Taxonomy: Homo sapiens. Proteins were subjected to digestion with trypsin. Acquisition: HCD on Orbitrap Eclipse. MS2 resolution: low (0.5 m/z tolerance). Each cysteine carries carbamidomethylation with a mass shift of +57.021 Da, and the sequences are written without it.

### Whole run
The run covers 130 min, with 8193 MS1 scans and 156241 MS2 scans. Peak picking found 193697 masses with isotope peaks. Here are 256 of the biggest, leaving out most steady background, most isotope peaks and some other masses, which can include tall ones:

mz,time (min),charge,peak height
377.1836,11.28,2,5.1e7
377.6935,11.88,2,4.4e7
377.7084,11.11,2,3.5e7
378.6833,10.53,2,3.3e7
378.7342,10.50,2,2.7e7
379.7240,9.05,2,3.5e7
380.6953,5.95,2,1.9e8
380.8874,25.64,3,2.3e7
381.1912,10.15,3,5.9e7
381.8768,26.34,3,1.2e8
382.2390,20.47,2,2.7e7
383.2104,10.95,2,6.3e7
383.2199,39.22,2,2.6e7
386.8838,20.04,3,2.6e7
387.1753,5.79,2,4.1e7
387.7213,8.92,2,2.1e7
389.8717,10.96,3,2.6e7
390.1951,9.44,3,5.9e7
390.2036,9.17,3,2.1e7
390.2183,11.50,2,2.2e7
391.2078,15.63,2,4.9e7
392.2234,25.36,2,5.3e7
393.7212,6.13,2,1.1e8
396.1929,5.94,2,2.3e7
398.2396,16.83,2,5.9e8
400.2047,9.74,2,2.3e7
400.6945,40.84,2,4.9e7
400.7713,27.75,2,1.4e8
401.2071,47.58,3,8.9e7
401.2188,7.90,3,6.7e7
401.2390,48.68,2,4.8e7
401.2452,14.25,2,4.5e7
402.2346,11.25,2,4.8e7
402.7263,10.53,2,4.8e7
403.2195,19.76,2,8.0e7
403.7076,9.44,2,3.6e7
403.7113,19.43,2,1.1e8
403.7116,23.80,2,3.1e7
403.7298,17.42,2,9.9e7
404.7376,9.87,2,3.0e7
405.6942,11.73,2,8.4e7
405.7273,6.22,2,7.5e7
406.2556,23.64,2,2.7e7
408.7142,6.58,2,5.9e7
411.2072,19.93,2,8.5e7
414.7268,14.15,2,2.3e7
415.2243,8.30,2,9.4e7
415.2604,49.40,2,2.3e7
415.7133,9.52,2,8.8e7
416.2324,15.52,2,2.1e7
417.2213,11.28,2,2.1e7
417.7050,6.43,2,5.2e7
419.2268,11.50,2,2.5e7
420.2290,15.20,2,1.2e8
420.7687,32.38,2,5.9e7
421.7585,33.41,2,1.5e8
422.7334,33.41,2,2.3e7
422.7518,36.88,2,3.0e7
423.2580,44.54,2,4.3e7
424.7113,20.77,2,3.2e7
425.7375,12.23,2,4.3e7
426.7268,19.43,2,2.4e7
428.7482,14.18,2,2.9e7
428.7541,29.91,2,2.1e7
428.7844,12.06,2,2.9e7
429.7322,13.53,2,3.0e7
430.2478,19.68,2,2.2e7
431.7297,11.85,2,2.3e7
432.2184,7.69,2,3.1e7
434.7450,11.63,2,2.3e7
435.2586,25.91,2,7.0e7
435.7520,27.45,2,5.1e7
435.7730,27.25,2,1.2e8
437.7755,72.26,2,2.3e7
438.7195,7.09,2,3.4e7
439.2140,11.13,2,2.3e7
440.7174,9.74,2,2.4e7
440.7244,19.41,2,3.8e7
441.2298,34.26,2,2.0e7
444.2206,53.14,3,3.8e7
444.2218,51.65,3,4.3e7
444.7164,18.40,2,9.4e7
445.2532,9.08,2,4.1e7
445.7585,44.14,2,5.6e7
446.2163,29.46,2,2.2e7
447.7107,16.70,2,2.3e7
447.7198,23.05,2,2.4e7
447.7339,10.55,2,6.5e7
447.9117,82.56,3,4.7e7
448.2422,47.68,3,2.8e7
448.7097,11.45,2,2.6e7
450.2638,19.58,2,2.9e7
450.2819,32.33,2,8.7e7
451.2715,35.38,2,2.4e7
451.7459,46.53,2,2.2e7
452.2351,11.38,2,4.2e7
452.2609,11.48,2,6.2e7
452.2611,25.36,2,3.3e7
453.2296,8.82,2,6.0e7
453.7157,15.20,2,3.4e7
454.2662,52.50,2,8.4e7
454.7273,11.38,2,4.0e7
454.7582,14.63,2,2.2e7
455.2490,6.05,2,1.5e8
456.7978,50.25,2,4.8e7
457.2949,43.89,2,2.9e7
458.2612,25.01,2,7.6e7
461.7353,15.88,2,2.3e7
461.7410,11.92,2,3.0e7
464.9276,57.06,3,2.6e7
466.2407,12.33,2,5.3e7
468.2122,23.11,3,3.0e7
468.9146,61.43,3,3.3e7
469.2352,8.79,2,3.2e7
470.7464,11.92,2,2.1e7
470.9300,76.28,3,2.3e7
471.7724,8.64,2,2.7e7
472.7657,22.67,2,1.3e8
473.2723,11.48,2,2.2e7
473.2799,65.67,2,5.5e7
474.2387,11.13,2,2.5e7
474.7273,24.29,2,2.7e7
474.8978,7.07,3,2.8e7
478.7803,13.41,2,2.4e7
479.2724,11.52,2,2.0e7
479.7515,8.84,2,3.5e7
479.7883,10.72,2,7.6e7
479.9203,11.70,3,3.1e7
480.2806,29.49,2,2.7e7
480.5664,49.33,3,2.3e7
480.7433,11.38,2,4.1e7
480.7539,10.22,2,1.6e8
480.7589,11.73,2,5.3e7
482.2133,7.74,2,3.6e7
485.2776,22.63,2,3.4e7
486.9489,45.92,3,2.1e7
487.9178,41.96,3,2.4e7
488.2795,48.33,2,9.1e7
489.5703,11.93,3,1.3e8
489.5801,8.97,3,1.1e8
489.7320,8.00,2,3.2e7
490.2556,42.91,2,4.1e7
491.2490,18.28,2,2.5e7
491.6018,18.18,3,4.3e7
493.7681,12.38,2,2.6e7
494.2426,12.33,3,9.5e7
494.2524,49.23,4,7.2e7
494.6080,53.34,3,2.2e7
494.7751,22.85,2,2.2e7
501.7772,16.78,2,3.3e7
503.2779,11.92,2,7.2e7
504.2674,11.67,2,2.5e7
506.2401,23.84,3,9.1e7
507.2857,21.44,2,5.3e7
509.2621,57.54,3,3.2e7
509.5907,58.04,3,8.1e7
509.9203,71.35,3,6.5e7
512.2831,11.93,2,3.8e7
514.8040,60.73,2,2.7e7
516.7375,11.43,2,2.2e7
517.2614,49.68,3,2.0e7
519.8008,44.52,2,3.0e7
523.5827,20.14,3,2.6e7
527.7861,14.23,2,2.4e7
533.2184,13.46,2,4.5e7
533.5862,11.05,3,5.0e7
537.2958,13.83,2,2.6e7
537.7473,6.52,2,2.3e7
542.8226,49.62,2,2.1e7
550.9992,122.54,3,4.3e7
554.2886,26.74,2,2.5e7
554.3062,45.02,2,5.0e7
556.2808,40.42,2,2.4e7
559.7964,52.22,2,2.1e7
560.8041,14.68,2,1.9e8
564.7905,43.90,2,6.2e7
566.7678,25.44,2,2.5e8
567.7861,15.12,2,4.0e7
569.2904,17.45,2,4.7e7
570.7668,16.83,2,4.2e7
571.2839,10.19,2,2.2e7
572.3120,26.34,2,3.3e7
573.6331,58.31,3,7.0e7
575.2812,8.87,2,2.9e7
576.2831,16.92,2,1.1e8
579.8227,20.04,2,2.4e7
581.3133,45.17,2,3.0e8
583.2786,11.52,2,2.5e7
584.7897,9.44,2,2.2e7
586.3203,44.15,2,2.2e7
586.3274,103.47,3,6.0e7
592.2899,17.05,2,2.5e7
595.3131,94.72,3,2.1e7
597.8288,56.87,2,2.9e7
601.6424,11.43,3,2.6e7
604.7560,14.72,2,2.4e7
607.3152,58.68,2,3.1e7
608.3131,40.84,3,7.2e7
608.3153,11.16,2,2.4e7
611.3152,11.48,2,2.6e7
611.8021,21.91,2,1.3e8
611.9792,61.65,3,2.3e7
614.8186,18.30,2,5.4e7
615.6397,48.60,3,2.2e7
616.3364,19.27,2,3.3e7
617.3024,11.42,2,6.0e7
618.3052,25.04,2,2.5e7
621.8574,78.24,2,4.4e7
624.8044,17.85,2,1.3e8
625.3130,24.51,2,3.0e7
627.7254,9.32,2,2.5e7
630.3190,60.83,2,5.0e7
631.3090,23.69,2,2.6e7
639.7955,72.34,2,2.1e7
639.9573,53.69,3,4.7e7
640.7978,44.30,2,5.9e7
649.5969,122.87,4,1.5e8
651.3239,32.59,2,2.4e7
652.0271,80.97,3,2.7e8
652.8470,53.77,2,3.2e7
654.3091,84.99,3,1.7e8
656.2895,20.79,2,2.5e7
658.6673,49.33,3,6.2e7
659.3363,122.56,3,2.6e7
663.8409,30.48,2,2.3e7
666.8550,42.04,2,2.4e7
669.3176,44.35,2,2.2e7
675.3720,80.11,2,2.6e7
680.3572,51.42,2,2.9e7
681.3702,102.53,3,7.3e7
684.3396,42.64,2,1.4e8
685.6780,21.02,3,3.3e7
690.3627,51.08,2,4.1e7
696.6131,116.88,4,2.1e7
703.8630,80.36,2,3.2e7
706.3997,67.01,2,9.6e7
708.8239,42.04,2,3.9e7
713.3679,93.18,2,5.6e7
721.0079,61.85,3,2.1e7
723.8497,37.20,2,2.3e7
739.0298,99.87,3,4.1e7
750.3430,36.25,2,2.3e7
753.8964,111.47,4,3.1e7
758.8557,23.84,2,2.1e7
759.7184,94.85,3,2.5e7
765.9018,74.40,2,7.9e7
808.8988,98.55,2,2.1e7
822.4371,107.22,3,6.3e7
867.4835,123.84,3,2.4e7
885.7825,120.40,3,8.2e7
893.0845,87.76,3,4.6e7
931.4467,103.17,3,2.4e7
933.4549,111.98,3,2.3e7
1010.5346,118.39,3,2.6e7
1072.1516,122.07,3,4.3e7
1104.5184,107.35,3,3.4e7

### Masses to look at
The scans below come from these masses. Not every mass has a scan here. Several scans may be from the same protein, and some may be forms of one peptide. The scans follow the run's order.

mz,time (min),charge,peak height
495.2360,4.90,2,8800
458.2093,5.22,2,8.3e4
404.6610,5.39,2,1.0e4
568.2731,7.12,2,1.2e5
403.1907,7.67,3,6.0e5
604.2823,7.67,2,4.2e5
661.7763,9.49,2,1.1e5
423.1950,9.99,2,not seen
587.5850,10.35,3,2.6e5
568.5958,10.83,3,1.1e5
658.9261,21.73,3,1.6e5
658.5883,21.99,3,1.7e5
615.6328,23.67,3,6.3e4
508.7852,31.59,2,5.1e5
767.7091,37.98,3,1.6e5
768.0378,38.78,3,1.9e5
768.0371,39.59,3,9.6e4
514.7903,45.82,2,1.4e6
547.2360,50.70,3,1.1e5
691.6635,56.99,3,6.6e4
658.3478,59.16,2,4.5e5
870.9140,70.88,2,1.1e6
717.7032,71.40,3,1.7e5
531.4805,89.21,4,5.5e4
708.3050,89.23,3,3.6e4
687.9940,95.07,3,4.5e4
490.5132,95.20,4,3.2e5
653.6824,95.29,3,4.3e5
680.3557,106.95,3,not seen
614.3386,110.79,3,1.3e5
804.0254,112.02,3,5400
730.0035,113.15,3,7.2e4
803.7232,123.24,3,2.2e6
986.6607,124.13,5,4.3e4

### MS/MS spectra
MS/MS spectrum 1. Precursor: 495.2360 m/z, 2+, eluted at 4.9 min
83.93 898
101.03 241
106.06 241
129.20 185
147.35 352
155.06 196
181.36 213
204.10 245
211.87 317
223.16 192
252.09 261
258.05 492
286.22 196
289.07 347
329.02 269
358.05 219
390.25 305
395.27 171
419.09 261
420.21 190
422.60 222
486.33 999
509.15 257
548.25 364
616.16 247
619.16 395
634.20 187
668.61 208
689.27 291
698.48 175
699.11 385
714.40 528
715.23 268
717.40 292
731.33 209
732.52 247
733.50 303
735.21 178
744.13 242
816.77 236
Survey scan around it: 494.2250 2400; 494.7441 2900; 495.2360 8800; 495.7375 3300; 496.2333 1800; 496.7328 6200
Best hit: QQNAESQGK (very strong)
Protein: Actin filament-associated protein 1-like 2 (AFAP1L2, Q8N4X5)
Fragment ions: a(1) 101.03; y(1) 147.35; y(2) 204.10; y(4) 419.09; precursor-18^2+ 486.33; y(5) 548.25; y(6) 619.16; y(7) 733.50

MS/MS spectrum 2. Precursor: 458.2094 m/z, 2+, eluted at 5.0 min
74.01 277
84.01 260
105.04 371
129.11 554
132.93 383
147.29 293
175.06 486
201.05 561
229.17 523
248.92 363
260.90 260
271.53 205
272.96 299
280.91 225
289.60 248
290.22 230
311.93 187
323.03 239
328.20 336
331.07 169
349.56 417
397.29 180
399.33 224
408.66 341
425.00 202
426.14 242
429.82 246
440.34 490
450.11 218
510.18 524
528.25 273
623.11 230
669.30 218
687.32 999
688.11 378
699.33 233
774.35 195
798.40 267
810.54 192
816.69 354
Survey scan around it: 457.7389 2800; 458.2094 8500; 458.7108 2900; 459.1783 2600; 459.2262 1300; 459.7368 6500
Best hit: VECQSHR (strong)
Protein: Proteasome subunit alpha type-7 (PSMA7, O14818)
Fragment ions: y(1) 175.06; a(2) 201.05; b(2) 229.17; y(3) 399.33; y(6)^2+ 408.66; y(5)-18 669.30; y(5) 687.32; y(6)-18 798.40; y(6) 816.69

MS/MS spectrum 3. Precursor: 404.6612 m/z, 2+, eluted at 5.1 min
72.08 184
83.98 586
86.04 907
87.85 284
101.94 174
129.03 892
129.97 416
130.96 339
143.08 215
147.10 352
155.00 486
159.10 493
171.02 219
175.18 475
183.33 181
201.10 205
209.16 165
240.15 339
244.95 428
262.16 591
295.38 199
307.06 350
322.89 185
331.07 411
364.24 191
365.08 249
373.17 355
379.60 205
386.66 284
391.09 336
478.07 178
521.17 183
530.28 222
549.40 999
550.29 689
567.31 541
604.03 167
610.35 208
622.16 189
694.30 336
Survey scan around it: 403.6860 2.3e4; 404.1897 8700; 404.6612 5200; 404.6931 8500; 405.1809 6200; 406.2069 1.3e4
Best hit: EADEGCK (strong)
Protein: Regulation of nuclear pre-mRNA domain-containing protein 1B (RPRD1B, Q9NQG5)
Fragment ions: a(1) 101.94; y(1)-18 129.03; y(1) 147.10; b(2) 201.10; y(2) 307.06; y(3) 364.24

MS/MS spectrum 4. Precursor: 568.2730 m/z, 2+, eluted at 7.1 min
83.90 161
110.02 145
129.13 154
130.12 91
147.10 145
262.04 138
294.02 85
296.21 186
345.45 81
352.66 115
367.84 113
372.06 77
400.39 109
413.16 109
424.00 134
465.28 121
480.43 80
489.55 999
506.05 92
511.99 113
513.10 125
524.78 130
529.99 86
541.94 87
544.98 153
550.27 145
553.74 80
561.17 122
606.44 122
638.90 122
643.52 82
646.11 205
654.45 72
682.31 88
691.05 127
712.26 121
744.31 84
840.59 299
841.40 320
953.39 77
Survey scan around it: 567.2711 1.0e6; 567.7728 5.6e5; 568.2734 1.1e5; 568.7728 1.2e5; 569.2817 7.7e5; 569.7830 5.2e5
Best hit: SAHGATVYSDK (very strong)
Protein: Leucine-zipper-like transcriptional regulator 1 (LZTR1, Q8N653)
Fragment ions: immonium H 110.02; y(1)-18 129.13; y(1) 147.10; y(2) 262.04; b(3) 296.21; b(5) 424.00; y(9)-18^2+ 480.43; y(9)^2+ 489.55; y(4) 511.99; y(10)^2+ 524.78; y(6) 712.26

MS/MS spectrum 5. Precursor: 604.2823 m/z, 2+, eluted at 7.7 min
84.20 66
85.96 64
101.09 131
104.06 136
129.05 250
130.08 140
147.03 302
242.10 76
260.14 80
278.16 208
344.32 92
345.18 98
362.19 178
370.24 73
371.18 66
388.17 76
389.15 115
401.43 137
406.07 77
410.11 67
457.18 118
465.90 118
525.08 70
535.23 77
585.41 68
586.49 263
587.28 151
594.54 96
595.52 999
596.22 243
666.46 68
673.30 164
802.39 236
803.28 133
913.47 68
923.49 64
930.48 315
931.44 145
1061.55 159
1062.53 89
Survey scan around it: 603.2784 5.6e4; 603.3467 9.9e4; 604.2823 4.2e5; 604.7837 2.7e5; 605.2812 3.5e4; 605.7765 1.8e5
Best hit: QREQMEQMK (very strong)
Protein: Protein FAM50A (FAM50A, Q14320)
Fragment ions: a(1) 101.09; immonium M 104.06; y(1)-18 129.05; y(1) 147.03; y(2)-18 260.14; y(2) 278.16; y(3)-18 388.17; b(7)^2+ 465.90; y(4) 535.23; precursor-18^2+ 595.52; y(5) 666.46; b(5) 673.30; b(6) 802.39; b(6) isotope 803.28; b(7)-17 913.47; y(7) 923.49; b(7) 930.48; b(7) isotope 931.44; b(8) or y(8)-18 1061.55

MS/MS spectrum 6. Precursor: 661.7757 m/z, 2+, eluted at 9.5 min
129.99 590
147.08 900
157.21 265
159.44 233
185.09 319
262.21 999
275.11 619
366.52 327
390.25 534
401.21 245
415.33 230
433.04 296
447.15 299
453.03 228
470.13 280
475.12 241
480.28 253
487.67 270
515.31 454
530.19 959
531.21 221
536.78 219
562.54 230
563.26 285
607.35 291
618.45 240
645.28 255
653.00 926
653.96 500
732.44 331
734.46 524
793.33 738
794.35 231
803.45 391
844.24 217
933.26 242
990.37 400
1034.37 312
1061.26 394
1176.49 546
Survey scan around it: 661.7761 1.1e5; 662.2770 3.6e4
Best hit: REEDWCGGADK (very strong)
Protein: Triple functional domain protein (TRIO, O75962)
Fragment ions: y(1) 147.08; y(2) 262.21; y(4) 390.25; b(3) 415.33; y(5) 447.15; b(4) 530.19; b(4) isotope 531.21; y(6) 607.35; precursor-18^2+ 653.00; y(7) 793.33; y(7) isotope 794.35; b(7) 933.26; b(8) 990.37; b(9) 1061.26; b(10) 1176.49

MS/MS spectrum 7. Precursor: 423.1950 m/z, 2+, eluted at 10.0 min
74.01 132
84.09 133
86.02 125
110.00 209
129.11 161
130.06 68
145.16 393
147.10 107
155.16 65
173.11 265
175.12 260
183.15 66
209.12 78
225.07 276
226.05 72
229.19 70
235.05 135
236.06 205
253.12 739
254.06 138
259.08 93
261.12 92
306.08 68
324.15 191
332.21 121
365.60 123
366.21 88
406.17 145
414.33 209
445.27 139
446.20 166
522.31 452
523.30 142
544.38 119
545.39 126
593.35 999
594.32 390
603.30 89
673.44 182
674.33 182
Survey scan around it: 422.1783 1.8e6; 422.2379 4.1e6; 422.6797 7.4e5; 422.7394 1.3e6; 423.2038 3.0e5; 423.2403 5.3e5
Best hit: DHADM[Oxidation]LK (very strong)
Protein: Vitamin K-dependent gamma-carboxylase (GGCX, P38435)
Fragment ions: immonium L/I 86.02; immonium H 110.00; y(1)-18 129.11; y(1) 147.10; a(2) 225.07; b(2)-18 235.05; b(2) 253.12; b(3)-18 306.08; b(3) 324.15; precursor-18^2+ 414.33; y(4) 522.31; y(4) isotope 523.30; y(5) 593.35; y(5) isotope 594.32

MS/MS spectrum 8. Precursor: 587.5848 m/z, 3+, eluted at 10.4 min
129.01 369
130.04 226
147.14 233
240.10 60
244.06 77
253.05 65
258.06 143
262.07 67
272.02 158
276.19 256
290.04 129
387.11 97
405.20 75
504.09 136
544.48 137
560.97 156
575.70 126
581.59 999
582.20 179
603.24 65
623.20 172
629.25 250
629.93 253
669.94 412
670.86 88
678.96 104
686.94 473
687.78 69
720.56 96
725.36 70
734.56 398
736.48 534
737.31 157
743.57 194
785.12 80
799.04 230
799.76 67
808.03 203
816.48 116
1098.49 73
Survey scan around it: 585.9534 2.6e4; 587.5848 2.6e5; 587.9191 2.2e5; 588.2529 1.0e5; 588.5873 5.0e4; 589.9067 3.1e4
Best hit: ECVDHLSRDEDEEK (very strong)
Protein: Wings apart-like protein homolog (WAPL, Q7Z5K2)
Fragment ions: y(1)-18 129.01; y(1) 147.14; y(2)-18 258.06; a(2) 262.07; b(2)-18 272.02; y(2) 276.19; b(2) 290.04; y(3)-18 387.11; y(3) 405.20; b(4) 504.09; y(9)^2+ 560.97; precursor-18^3+ 581.59; b(5)-18 623.20; y(10)^2+ 629.25; b(11)-18^2+ 669.94; b(11)^2+ 678.96; y(11)^2+ 686.94; b(12)-18^2+ 734.56; y(12)^2+ 736.48; b(12)^2+ 743.57; b(13)-18^2+ 799.04; b(13)^2+ 808.03; y(13)^2+ 816.48

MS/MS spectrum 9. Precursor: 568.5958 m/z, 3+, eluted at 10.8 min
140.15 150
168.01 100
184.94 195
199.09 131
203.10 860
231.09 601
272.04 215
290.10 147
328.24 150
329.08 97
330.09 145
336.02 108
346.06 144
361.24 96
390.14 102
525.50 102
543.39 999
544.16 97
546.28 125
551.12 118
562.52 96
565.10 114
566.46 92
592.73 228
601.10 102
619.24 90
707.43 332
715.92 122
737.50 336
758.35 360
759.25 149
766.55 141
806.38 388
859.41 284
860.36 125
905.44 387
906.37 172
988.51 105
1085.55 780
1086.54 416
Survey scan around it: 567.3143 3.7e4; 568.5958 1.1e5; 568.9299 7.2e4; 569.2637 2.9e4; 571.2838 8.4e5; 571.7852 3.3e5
Best hit: TEDSSVPETPDNERK (very strong)
Protein: SWI/SNF-related matrix-associated actin-dependent regulator of chromatin subfamily A containing DEAD/H box 1 (SMARCAD1, Q9H4L7)
Fragment ions: a(2) 203.10; b(2) 231.09; b(3) 346.06; y(9)^2+ 543.39; y(4) 546.28; y(10)^2+ 592.73; b(6) 619.24; y(13)^2+ 737.50; y(6) 758.35; y(6) isotope 759.25; y(7) 859.41; y(7) isotope 860.36; y(8) 988.51; y(9) 1085.55; y(9) isotope 1086.54

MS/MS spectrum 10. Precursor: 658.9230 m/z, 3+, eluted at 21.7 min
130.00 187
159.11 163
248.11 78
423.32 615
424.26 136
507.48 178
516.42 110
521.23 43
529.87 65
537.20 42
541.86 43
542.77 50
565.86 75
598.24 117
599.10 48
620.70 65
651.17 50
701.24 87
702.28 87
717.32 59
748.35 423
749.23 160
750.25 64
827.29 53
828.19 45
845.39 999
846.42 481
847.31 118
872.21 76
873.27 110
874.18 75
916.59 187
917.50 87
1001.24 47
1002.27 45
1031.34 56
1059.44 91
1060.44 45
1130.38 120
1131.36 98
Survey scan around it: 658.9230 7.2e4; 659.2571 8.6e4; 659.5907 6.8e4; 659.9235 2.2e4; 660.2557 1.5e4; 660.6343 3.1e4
Best hit: NCHCEN[Deamidated]GWAPPNCETK (moderate) or N[Deamidated]CHCENGWAPPNCETK (very weak)
Positional isomers that this scan does not fully resolve.
Protein: Disintegrin and metalloproteinase domain-containing protein 9 (ADAM9, Q13443)
Fragment ions for the leading candidate: y(1)-17 130.00; immonium W 159.11; y(2) 248.11; y(7)^2+ 423.32; b(8)-18^2+ 521.23; y(4) 537.20; y(9)-18^2+ 542.77; b(9)^2+ 565.86; y(5) 651.17; b(5) 701.24; y(6) 748.35; y(6) isotope 749.23; y(7)-18 827.29; y(7) 845.39; y(7) isotope 846.42; b(7) 873.27; b(7) isotope 874.18; y(8) 916.59; y(8) isotope 917.50; b(8) 1059.44; b(8) isotope 1060.44; b(9) 1130.38; b(9) isotope 1131.36

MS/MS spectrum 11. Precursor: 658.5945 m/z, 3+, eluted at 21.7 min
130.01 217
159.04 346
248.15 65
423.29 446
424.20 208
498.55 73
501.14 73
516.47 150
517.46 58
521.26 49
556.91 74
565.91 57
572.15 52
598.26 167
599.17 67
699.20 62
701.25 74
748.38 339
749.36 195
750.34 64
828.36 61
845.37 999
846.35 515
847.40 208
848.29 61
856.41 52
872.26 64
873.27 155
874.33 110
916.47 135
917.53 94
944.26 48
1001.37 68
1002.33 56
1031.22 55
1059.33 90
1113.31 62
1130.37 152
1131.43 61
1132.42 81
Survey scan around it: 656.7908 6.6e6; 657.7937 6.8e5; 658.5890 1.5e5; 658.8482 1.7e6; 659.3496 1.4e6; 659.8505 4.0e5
Best hit: NCHCENGWAPPNCETK (strong)
Protein: Disintegrin and metalloproteinase domain-containing protein 9 (ADAM9, Q13443)
Fragment ions: immonium W 159.04; y(2) 248.15; y(7)^2+ 423.29; b(4) 572.15; b(5) 701.25; y(6) 748.38; y(6) isotope 749.36; y(7)-17 828.36; y(7) 845.37; y(7) isotope 846.35; b(7) 872.26; y(8) 916.47; y(8) isotope 917.53

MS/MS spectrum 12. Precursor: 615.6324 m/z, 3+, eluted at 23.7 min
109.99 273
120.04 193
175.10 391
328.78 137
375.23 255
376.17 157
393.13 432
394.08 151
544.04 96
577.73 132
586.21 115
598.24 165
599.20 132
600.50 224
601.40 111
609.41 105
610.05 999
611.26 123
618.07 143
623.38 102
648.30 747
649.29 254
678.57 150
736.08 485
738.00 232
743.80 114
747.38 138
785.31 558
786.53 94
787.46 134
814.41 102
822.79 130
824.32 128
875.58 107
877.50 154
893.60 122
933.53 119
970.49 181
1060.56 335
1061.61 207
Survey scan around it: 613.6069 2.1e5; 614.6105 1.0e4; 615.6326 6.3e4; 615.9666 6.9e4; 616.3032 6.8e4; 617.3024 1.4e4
Best hit: RLVACFQGQHGTDAER (very strong)
Protein: Rho GTPase-activating protein 17 (ARHGAP17, Q68EM7)
Fragment ions: immonium H 109.99; immonium F 120.04; y(1) 175.10; y(3) 375.23; y(7)^2+ 393.13; y(11)^2+ 623.38; y(6) 648.30; y(6) isotope 649.29; b(12)^2+ 678.57; b(13)^2+ 736.08; b(6) 747.38; y(7) 785.31; b(7) 875.58; y(9) 970.49; b(9) 1060.56; b(9) isotope 1061.61

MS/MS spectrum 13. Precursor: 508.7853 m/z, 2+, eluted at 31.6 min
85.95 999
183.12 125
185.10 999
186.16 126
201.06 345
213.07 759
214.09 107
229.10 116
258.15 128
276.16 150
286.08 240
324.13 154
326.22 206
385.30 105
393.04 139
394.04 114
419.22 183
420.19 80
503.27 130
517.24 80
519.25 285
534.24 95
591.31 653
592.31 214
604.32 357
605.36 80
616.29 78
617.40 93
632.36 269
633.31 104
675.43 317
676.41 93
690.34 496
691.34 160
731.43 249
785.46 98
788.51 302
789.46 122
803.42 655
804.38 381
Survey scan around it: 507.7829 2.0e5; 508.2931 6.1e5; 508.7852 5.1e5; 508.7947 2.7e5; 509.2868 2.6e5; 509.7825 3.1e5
Best hit: EVLASLEQK (strong)
Protein: Actin filament-associated protein 1-like 2 (AFAP1L2, Q8N4X5)
Fragment ions: immonium L/I 85.95; a(2) 201.06; b(2) 229.10; y(2)-17 258.15; b(3)-18 324.13; y(4) 517.24; y(5) 604.32; y(5) isotope 605.36; y(6) 675.43; y(6) isotope 676.41; y(7) 788.51; y(7) isotope 789.46

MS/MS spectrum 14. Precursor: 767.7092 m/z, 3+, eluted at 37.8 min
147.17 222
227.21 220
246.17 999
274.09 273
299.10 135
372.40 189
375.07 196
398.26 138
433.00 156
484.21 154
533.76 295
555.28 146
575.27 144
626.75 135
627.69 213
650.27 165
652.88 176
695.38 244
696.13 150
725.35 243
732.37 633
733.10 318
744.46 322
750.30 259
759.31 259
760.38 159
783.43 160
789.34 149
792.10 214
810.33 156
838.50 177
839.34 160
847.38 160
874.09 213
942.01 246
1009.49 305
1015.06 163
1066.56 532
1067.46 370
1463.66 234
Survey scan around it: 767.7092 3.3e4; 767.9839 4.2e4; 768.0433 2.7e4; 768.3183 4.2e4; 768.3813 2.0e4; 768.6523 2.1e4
Best hit: APEEQGLLPNGEPSQHSSAPQK (strong)
Protein: Actin filament-associated protein 1-like 2 (AFAP1L2, Q8N4X5)
Fragment ions: y(1) 147.17; y(3) 372.40; y(10)^2+ 533.76; b(5) 555.28; y(12)^2+ 626.75; b(7) 725.35; y(14)^2+ 732.37; y(21)^3+ 744.46; y(15)^2+ 789.34; b(8) 838.50; y(17)^2+ 874.09; y(10) 1066.56; y(10) isotope 1067.46; y(14) 1463.66

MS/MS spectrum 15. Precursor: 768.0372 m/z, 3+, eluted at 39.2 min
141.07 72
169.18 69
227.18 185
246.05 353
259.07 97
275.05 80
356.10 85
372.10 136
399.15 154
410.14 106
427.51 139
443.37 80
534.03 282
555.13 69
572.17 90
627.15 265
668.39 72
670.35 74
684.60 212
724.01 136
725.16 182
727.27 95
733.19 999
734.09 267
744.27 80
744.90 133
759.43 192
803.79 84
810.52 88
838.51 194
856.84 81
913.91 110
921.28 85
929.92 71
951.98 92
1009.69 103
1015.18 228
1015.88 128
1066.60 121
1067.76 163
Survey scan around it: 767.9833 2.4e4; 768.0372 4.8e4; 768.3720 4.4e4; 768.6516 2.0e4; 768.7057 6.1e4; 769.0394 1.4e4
Compared with scan 14, the neutral mass is about 0.98 Da heavier. Shared peaks include scan 14's b(5), b(8), y(3), y(10), y(10)^2+ and y(12)^2+.
Best hit: APEEQGLLPN[Deamidated]GEPSQHSSAPQK (strong)
Protein: Actin filament-associated protein 1-like 2 (AFAP1L2, Q8N4X5)
Fragment ions: a(2) 141.07; b(2) 169.18; y(2) 275.05; y(3) 372.10; y(4) 443.37; y(10)^2+ 534.03; b(5) 555.13; y(12)^2+ 627.15; y(13)^2+ 684.60; y(14)-18^2+ 724.01; y(14)^2+ 733.19; a(8) 810.52; b(8) 838.51; y(10) 1066.60; y(20)^2+ 1067.76

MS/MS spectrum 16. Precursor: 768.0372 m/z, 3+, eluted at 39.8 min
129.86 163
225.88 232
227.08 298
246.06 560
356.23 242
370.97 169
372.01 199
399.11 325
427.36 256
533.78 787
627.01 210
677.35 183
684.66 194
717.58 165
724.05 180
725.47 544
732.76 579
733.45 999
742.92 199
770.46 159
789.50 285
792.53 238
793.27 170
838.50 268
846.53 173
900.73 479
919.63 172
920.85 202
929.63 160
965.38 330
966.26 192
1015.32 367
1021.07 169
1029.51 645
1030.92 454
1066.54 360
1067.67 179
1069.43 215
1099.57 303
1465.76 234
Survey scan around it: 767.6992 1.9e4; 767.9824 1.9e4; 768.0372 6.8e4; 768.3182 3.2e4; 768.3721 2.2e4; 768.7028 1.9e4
The same precursor as scan 15. Shared peaks include scan 15's b(8), y(3), y(10), y(10)^2+, y(12)^2+, y(13)^2+ and y(14)^2+.
Best hit: APEEQGLLPN[Deamidated]GEPSQHSSAPQK (strong)
Protein: Actin filament-associated protein 1-like 2 (AFAP1L2, Q8N4X5)
Fragment ions: y(3) 372.01; b(4) 427.36; y(10)^2+ 533.78; y(12)^2+ 627.01; y(13)^2+ 684.66; y(14)-18^2+ 724.05; b(7) 725.47; y(14)^2+ 732.76; y(15)^2+ 789.50; b(8) 838.50; y(18)-18^2+ 929.63; y(10) 1066.54

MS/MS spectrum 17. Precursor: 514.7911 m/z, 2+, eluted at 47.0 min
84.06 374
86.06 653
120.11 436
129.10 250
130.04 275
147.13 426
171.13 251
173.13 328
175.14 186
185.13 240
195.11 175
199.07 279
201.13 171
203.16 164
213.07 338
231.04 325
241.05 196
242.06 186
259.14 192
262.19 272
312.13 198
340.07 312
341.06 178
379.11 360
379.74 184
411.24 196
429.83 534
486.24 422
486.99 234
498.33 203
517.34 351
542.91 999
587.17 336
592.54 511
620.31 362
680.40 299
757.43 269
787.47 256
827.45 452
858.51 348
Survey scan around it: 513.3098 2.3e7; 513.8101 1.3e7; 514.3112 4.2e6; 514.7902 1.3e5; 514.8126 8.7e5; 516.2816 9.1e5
Best hit: QLSTLTTHK (weak)
Protein: Zinc finger protein 254 (ZNF254, O75437) (or a close relative), if the peptide is right
Fragment ions: immonium L/I 86.06; y(1)-18 129.10; y(1)-17 130.04; y(1) 147.13; b(3)-17 312.13; y(4) 486.24; y(7) 787.47

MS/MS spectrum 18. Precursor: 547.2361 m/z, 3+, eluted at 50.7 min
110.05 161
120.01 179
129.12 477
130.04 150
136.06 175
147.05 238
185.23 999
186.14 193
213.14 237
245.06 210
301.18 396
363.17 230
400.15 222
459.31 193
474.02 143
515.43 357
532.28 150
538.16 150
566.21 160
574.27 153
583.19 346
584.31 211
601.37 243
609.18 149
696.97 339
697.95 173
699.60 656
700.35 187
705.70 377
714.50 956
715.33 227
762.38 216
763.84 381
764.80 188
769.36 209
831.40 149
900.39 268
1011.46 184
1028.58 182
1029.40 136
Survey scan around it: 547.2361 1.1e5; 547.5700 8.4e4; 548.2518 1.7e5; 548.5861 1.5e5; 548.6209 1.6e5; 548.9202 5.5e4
Best hit: LVFDHQMCMDSEK (very strong)
Protein: Muskelin (MKLN1, Q9UL63)
Fragment ions: immonium H 110.05; immonium F 120.01; y(1)-18 129.12; y(1) 147.05; a(2) 185.23; b(2) 213.14; y(3) 363.17; y(9)-18^2+ 574.27; y(9)^2+ 583.19; y(5) 609.18; y(11)^2+ 714.50; y(12)^2+ 763.84; y(6) 769.36; y(7) 900.39; y(8) 1028.58; y(8) isotope 1029.40

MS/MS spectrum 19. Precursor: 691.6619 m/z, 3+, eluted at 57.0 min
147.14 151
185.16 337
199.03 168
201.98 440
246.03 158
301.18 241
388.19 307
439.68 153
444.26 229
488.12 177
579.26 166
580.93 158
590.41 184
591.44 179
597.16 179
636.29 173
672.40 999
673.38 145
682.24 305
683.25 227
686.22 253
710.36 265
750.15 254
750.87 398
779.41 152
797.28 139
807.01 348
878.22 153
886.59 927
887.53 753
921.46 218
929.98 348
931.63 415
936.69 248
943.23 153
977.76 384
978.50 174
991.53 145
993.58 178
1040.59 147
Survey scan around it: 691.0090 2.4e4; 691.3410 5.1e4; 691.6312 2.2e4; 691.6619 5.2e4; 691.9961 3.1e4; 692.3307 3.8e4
Best hit: SNVCIN[Deamidated]GNHVYLEQPEAK (moderate) or SNVCINGN[Deamidated]HVYLEQPEAK (very weak)
Positional isomers that this scan does not fully resolve.
Protein: Rab11 family-interacting protein 1 (RAB11FIP1, Q6WKZ4)
Fragment ions for the leading candidate: y(1) 147.14; b(2)-17 185.16; b(2) 201.98; b(3) 301.18; y(4) 444.26; y(14)^2+ 807.01; y(15)^2+ 886.59; y(16)^2+ 936.69; y(8) 977.76; y(17)^2+ 993.58

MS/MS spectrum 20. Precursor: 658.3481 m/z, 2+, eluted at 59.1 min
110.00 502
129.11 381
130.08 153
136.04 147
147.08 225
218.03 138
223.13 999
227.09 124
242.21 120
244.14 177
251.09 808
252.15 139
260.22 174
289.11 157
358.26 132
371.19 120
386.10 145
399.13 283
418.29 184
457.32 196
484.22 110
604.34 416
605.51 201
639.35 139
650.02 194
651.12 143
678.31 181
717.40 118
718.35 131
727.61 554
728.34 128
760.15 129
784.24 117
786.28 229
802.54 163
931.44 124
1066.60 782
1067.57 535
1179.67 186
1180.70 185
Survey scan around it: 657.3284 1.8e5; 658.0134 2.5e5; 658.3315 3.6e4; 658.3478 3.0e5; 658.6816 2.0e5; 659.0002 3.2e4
Best hit: QDNRTLYHLR (strong)
Protein: NADH dehydrogenase [ubiquinone] 1 alpha subcomplex subunit 10, mitochondrial (NDUFA10, O95299)
Fragment ions: immonium H 110.00; immonium Y 136.04; b(2)-17 227.09; b(2) 244.14; b(3) 358.26; b(6) 728.34; y(6) 802.54

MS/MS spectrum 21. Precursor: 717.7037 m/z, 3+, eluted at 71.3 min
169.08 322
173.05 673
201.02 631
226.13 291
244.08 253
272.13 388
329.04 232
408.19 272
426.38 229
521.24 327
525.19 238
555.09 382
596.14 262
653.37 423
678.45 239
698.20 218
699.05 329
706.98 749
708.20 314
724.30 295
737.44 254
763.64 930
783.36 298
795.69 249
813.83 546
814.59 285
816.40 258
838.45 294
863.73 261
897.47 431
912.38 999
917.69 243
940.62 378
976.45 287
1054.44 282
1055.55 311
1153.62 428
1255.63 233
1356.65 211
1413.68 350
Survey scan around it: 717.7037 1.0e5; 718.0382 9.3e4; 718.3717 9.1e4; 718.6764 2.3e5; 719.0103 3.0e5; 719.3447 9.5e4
Best hit: AEAGPVTLGTTVDTTHLENPK (very strong)
Protein: a variant or close relative of Actin filament-associated protein 1-like 2 (AFAP1L2, Q8N4X5)
Fragment ions: a(2) 173.05; b(2) 201.02; y(2)-18 226.13; y(2) or a(3) 244.08; b(3) 272.13; b(4) 329.04; b(5)-18 408.19; b(5) 426.38; b(6) 525.19; y(12)^2+ 678.45; b(15)-18^2+ 699.05; y(13)^2+ 706.98; y(6) 737.44; y(14)^2+ 763.64; y(15)^2+ 813.83; y(7) 838.45; y(16)^2+ 863.73; b(10) or b(18)^2+ 897.47; y(17)^2+ 912.38; y(18)^2+ 940.62; y(19)^2+ 976.45; y(9) 1054.44; y(10) 1153.62

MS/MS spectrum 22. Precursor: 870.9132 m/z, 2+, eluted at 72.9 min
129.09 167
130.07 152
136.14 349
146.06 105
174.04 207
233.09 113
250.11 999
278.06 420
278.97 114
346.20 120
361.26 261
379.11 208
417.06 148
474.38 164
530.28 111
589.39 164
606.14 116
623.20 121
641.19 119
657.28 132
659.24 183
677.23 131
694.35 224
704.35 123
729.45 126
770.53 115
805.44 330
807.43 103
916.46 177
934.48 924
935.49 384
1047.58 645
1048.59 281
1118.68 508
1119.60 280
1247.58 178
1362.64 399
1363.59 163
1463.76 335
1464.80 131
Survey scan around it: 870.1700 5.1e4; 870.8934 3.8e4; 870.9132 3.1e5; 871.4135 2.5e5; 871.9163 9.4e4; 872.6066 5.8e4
Best hit: NYTDEAIETDDLTIK (very strong)
Protein: Proteasome subunit alpha type-7 (PSMA7, O14818)
Fragment ions: y(1)-18 129.09; immonium Y 136.14; a(2) 250.11; b(2) 278.06; y(3) 361.26; b(3) 379.11; y(4) 474.38; y(5) 589.39; b(5)-17 606.14; b(5) 623.20; b(6)-17 677.23; b(6) 694.35; y(6) 704.35; y(7) 805.44; b(7) 807.43; y(8)-18 916.46; y(8) 934.48; y(8) isotope 935.49; y(9) 1047.58; y(9) isotope 1048.59; y(10) 1118.68; y(10) isotope 1119.60; y(11) 1247.58; y(12) 1362.64; y(13) 1463.76; y(13) isotope 1464.80

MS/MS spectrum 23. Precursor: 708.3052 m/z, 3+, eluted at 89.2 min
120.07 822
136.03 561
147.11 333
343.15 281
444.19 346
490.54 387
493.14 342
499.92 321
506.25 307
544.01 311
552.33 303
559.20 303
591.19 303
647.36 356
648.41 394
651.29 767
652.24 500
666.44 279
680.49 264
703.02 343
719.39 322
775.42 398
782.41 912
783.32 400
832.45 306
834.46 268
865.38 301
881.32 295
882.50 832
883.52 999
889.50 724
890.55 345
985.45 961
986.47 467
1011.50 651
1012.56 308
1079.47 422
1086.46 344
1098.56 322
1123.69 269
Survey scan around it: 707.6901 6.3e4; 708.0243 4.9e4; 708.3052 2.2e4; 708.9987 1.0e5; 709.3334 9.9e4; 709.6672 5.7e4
Best hit: TLFHPVSNSCM[Oxidation]DCNPAEK (strong)
Protein: Polypeptide N-acetylgalactosaminyltransferase-like 6 (GALNTL6, Q49A17)
Fragment ions: immonium F 120.07; y(1) 147.11; y(4) 444.19; b(7) 782.41; y(15)^2+ 881.32; y(17)^2+ 1011.50

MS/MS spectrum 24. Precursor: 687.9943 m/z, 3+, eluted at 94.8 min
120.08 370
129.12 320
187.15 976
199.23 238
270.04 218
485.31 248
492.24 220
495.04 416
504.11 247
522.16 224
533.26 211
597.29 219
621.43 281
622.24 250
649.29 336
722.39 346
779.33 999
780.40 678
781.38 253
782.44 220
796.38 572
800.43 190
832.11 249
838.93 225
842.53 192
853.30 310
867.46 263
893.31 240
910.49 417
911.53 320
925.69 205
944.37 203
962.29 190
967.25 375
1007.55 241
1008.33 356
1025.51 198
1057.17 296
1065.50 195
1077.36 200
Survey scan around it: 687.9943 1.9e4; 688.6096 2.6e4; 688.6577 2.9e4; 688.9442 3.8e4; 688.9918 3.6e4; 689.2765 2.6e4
Best hit: LTHNMVNGMGPMGTEGLFR (very strong)
Protein: Serine/threonine-protein kinase ATR (ATR, Q13535)
Fragment ions: immonium F 120.08; a(2) 187.15; y(4) 492.24; y(9)^2+ 504.11; y(10)^2+ 533.26; b(5) 597.29; y(5) 621.43; y(6) 722.39; y(7) 779.33; b(8) 867.46; y(8) 910.49; b(18)^2+ 944.37; y(9) 1007.55

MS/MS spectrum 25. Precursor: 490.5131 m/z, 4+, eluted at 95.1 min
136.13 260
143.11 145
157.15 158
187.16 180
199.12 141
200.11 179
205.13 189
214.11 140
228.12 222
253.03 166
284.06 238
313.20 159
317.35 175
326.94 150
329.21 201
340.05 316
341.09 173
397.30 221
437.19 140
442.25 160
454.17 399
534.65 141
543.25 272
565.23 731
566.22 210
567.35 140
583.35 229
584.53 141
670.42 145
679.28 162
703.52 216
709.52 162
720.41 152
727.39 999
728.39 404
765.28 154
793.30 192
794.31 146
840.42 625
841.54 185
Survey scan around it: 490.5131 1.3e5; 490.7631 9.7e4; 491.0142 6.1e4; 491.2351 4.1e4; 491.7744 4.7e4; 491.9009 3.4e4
Best hit: DHSPQLDVNLLGSSVIHK (very strong)
Protein: Actin filament-associated protein 1-like 2 (AFAP1L2, Q8N4X5)
Fragment ions: y(3)^2+ 199.12; b(2) 253.03; y(2) 284.06; b(3) 340.05; y(3) or b(7)^2+ 397.30; b(4) 437.19; b(5) 565.23; b(5) isotope 566.22; y(5) 583.35; y(6) 670.42; y(7) 727.39; y(7) isotope 728.39; a(7) 765.28; b(7) 793.30; y(8) 840.42; y(8) isotope 841.54

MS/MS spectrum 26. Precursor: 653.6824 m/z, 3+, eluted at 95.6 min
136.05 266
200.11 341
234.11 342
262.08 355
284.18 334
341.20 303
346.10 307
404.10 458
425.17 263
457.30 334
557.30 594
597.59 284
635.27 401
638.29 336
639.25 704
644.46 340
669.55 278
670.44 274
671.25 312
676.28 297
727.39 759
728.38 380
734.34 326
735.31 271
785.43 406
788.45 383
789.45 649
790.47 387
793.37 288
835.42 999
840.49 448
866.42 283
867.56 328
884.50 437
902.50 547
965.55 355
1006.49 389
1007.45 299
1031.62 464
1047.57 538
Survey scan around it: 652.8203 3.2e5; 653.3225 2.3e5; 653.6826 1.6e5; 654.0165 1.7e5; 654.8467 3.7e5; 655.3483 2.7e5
The same neutral mass as scan 25, at another charge. Shared peaks include scan 25's b(7), y(2), y(7) and y(8).
Best hit: DHSPQLDVNLLGSSVIHK (strong)
Protein: Actin filament-associated protein 1-like 2 (AFAP1L2, Q8N4X5)
Fragment ions: y(2) 284.18; y(7) 727.39; y(7) isotope 728.38; b(7) 793.37; y(8) 840.49; b(9) 1006.49; b(9) isotope 1007.45

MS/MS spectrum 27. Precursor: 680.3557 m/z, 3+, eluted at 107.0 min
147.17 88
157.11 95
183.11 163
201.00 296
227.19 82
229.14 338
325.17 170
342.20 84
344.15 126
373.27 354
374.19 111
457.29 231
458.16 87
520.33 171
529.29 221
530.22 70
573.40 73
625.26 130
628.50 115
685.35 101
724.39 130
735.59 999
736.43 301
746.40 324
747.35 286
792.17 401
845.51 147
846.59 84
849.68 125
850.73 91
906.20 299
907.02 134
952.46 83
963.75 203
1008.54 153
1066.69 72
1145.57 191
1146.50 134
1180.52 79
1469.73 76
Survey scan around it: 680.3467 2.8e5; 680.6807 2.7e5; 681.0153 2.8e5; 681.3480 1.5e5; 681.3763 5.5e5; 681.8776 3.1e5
Best hit: LDLDIPVQHYVPEFPEK (very strong)
Protein: Serine beta-lactamase-like protein LACTB, mitochondrial (LACTB, P83111)
Fragment ions: y(1) 147.17; b(2) 229.14; y(5)^2+ or b(3)-17 325.17; b(3) 342.20; y(3) 373.27; y(3) isotope 374.19; b(4) 457.29; b(4) isotope 458.16; y(4) 520.33; y(9)^2+ 573.40; y(10)-18^2+ 628.50; y(12)^2+ 735.59; y(6) 746.40; y(13)^2+ 792.17; y(7) 845.51; y(7) isotope 846.59; y(14)^2+ 849.68; y(15)^2+ 906.20; y(16)^2+ 963.75; y(8) 1008.54; y(9) 1145.57; y(9) isotope 1146.50; y(12) 1469.73

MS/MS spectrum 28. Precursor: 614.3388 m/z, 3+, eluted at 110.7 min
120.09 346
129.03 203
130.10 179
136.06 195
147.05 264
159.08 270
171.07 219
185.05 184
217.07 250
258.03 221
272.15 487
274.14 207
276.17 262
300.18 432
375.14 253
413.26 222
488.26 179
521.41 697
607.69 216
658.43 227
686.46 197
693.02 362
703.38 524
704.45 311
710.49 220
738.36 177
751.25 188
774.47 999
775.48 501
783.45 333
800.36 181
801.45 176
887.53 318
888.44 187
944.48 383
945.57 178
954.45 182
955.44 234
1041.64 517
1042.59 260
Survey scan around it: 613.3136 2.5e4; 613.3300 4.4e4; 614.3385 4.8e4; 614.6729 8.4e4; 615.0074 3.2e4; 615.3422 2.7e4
Best hit: KM[Oxidation]IKEQIEWLIEHK (strong)
Protein: Cullin-5 (CUL5, Q93034)
Fragment ions: y(1) 147.05; immonium W 159.08; b(2) 276.17; y(3) 413.26; b(10)^2+ 658.43; b(6) 774.47; b(6) isotope 775.48; y(12)^2+ 783.45; b(7) 887.53; b(7) isotope 888.44; y(7) 954.45

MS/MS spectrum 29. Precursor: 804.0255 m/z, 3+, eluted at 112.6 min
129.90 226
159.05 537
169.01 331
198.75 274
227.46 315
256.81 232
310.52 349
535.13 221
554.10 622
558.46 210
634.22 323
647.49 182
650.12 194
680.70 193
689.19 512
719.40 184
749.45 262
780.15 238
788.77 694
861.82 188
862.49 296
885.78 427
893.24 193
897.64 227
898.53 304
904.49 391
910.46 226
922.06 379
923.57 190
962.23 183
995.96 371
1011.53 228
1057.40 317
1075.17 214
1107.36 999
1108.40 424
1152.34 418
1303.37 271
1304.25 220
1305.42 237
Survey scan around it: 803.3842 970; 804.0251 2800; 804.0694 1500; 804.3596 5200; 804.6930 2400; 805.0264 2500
Best hit: PETMVMMWTPVPNTEMSWDK (moderate)
Protein: Serine beta-lactamase-like protein LACTB, mitochondrial (LACTB, P83111), if the peptide is right
Fragment ions: y(1)-17 129.90; immonium W 159.05; y(4) 535.13; y(9)^2+ or b(9)^2+ 554.10; b(6) 689.19; y(14)^2+ 861.82; b(18)^2+ 1075.17; y(9) or b(9) 1107.36; y(11) or b(11) 1303.37

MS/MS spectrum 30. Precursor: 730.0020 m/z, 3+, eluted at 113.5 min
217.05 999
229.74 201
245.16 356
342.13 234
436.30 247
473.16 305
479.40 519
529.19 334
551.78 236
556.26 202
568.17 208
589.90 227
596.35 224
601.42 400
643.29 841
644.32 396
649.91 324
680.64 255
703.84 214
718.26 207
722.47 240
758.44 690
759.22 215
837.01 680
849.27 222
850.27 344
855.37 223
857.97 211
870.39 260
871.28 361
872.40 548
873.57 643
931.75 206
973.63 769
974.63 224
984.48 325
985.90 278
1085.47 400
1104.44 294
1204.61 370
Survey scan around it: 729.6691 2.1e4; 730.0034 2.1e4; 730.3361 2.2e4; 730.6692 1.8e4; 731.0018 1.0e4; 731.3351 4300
Best hit: unassigned

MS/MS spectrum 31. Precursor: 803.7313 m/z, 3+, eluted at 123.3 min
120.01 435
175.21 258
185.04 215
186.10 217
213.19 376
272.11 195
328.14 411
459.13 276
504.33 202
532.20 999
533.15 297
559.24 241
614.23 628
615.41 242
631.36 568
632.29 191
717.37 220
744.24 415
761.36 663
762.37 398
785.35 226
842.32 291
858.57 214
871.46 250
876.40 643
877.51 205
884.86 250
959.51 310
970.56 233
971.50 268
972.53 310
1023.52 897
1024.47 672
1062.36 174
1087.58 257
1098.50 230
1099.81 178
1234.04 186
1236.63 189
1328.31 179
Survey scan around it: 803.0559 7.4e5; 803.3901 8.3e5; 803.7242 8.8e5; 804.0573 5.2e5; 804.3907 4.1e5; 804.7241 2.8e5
Best hit: EMALNTLSEIANVFDFPDLNR (strong)
Protein: Serine/threonine-protein kinase ATR (ATR, Q13535)
Fragment ions: immonium F 120.01; y(1) 175.21; y(2)-17 272.11; b(5) 559.24; y(5) 614.23; y(5) isotope 615.41; y(6) 761.36; y(6) isotope 762.37; b(8)-18 842.32; y(7) 876.40; y(7) isotope 877.51; b(9)-18 971.50; y(8) 1023.52; y(8) isotope 1024.47; y(10) 1236.63

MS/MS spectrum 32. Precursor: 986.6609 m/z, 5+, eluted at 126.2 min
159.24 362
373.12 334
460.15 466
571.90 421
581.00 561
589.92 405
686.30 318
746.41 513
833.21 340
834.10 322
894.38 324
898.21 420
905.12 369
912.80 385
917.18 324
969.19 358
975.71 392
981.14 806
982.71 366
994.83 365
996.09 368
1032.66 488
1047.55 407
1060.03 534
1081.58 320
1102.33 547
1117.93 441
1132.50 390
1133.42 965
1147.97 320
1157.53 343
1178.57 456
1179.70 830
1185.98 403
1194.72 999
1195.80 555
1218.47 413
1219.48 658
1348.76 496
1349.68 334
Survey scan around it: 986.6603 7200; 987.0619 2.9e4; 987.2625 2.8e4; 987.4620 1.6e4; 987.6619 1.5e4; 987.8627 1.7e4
Best hit: none found

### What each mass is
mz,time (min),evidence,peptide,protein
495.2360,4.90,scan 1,QQNAESQGK,AFAP1L2
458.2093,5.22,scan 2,VECQSHR,PSMA7
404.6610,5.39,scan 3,EADEGCK,RPRD1B
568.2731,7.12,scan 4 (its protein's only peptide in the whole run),SAHGATVYSDK,LZTR1 (rests on one peptide)
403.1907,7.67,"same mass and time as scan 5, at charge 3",QREQMEQMK,FAM50A
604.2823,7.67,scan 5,QREQMEQMK,FAM50A
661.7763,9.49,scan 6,REEDWCGGADK,TRIO
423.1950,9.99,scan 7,DHADM[Oxidation]LK,GGCX
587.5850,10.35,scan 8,ECVDHLSRDEDEEK,WAPL
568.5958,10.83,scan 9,TEDSSVPETPDNERK,SMARCAD1
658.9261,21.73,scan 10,NCHCEN[Deamidated]GWAPPNCETK (site uncertain),ADAM9
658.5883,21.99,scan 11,NCHCENGWAPPNCETK,ADAM9
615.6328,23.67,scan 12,RLVACFQGQHGTDAER,ARHGAP17
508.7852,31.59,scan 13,EVLASLEQK,AFAP1L2
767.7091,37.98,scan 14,APEEQGLLPNGEPSQHSSAPQK,AFAP1L2
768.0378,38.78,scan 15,APEEQGLLPN[Deamidated]GEPSQHSSAPQK,AFAP1L2
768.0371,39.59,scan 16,APEEQGLLPN[Deamidated]GEPSQHSSAPQK,AFAP1L2
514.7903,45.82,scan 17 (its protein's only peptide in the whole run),QLSTLTTHK (uncertain),"ZNF254 (or a close relative), if the peptide is right (rests on one peptide)"
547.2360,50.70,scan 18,LVFDHQMCMDSEK,MKLN1
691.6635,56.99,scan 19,SNVCIN[Deamidated]GNHVYLEQPEAK (site uncertain),RAB11FIP1
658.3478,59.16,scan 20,QDNRTLYHLR,NDUFA10
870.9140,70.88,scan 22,NYTDEAIETDDLTIK,PSMA7
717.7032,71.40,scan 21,AEAGPVTLGTTVDTTHLENPK,a variant or close relative of AFAP1L2
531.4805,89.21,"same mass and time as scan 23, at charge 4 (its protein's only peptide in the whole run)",TLFHPVSNSCM[Oxidation]DCNPAEK,GALNTL6 (rests on one peptide)
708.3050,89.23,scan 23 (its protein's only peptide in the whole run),TLFHPVSNSCM[Oxidation]DCNPAEK,GALNTL6 (rests on one peptide)
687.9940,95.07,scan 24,LTHNMVNGMGPMGTEGLFR,ATR
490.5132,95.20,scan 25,DHSPQLDVNLLGSSVIHK,AFAP1L2
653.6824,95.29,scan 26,DHSPQLDVNLLGSSVIHK,AFAP1L2
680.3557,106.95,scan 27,LDLDIPVQHYVPEFPEK,LACTB
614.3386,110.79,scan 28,KM[Oxidation]IKEQIEWLIEHK,CUL5
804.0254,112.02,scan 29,PETMVMMWTPVPNTEMSWDK (uncertain),"LACTB, if the peptide is right"
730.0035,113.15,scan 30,unknown,-
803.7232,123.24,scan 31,EMALNTLSEIANVFDFPDLNR,ATR
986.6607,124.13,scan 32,unknown,-

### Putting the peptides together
- Scans 1, 13, 14, 15, 16, 21, 25 and 26: 5 peptides of Actin filament-associated protein 1-like 2 (AFAP1L2, Q8N4X5) or of its close relatives.
- Scans 2 and 22: 2 peptides of Proteasome subunit alpha type-7 (PSMA7, O14818). These scans cover residues 89-95 and 175-189 of its 248 residues.
- Scans 24 and 31: 2 peptides of Serine/threonine-protein kinase ATR (ATR, Q13535). These scans cover residues 969-989 and 2515-2533 of its 2644 residues.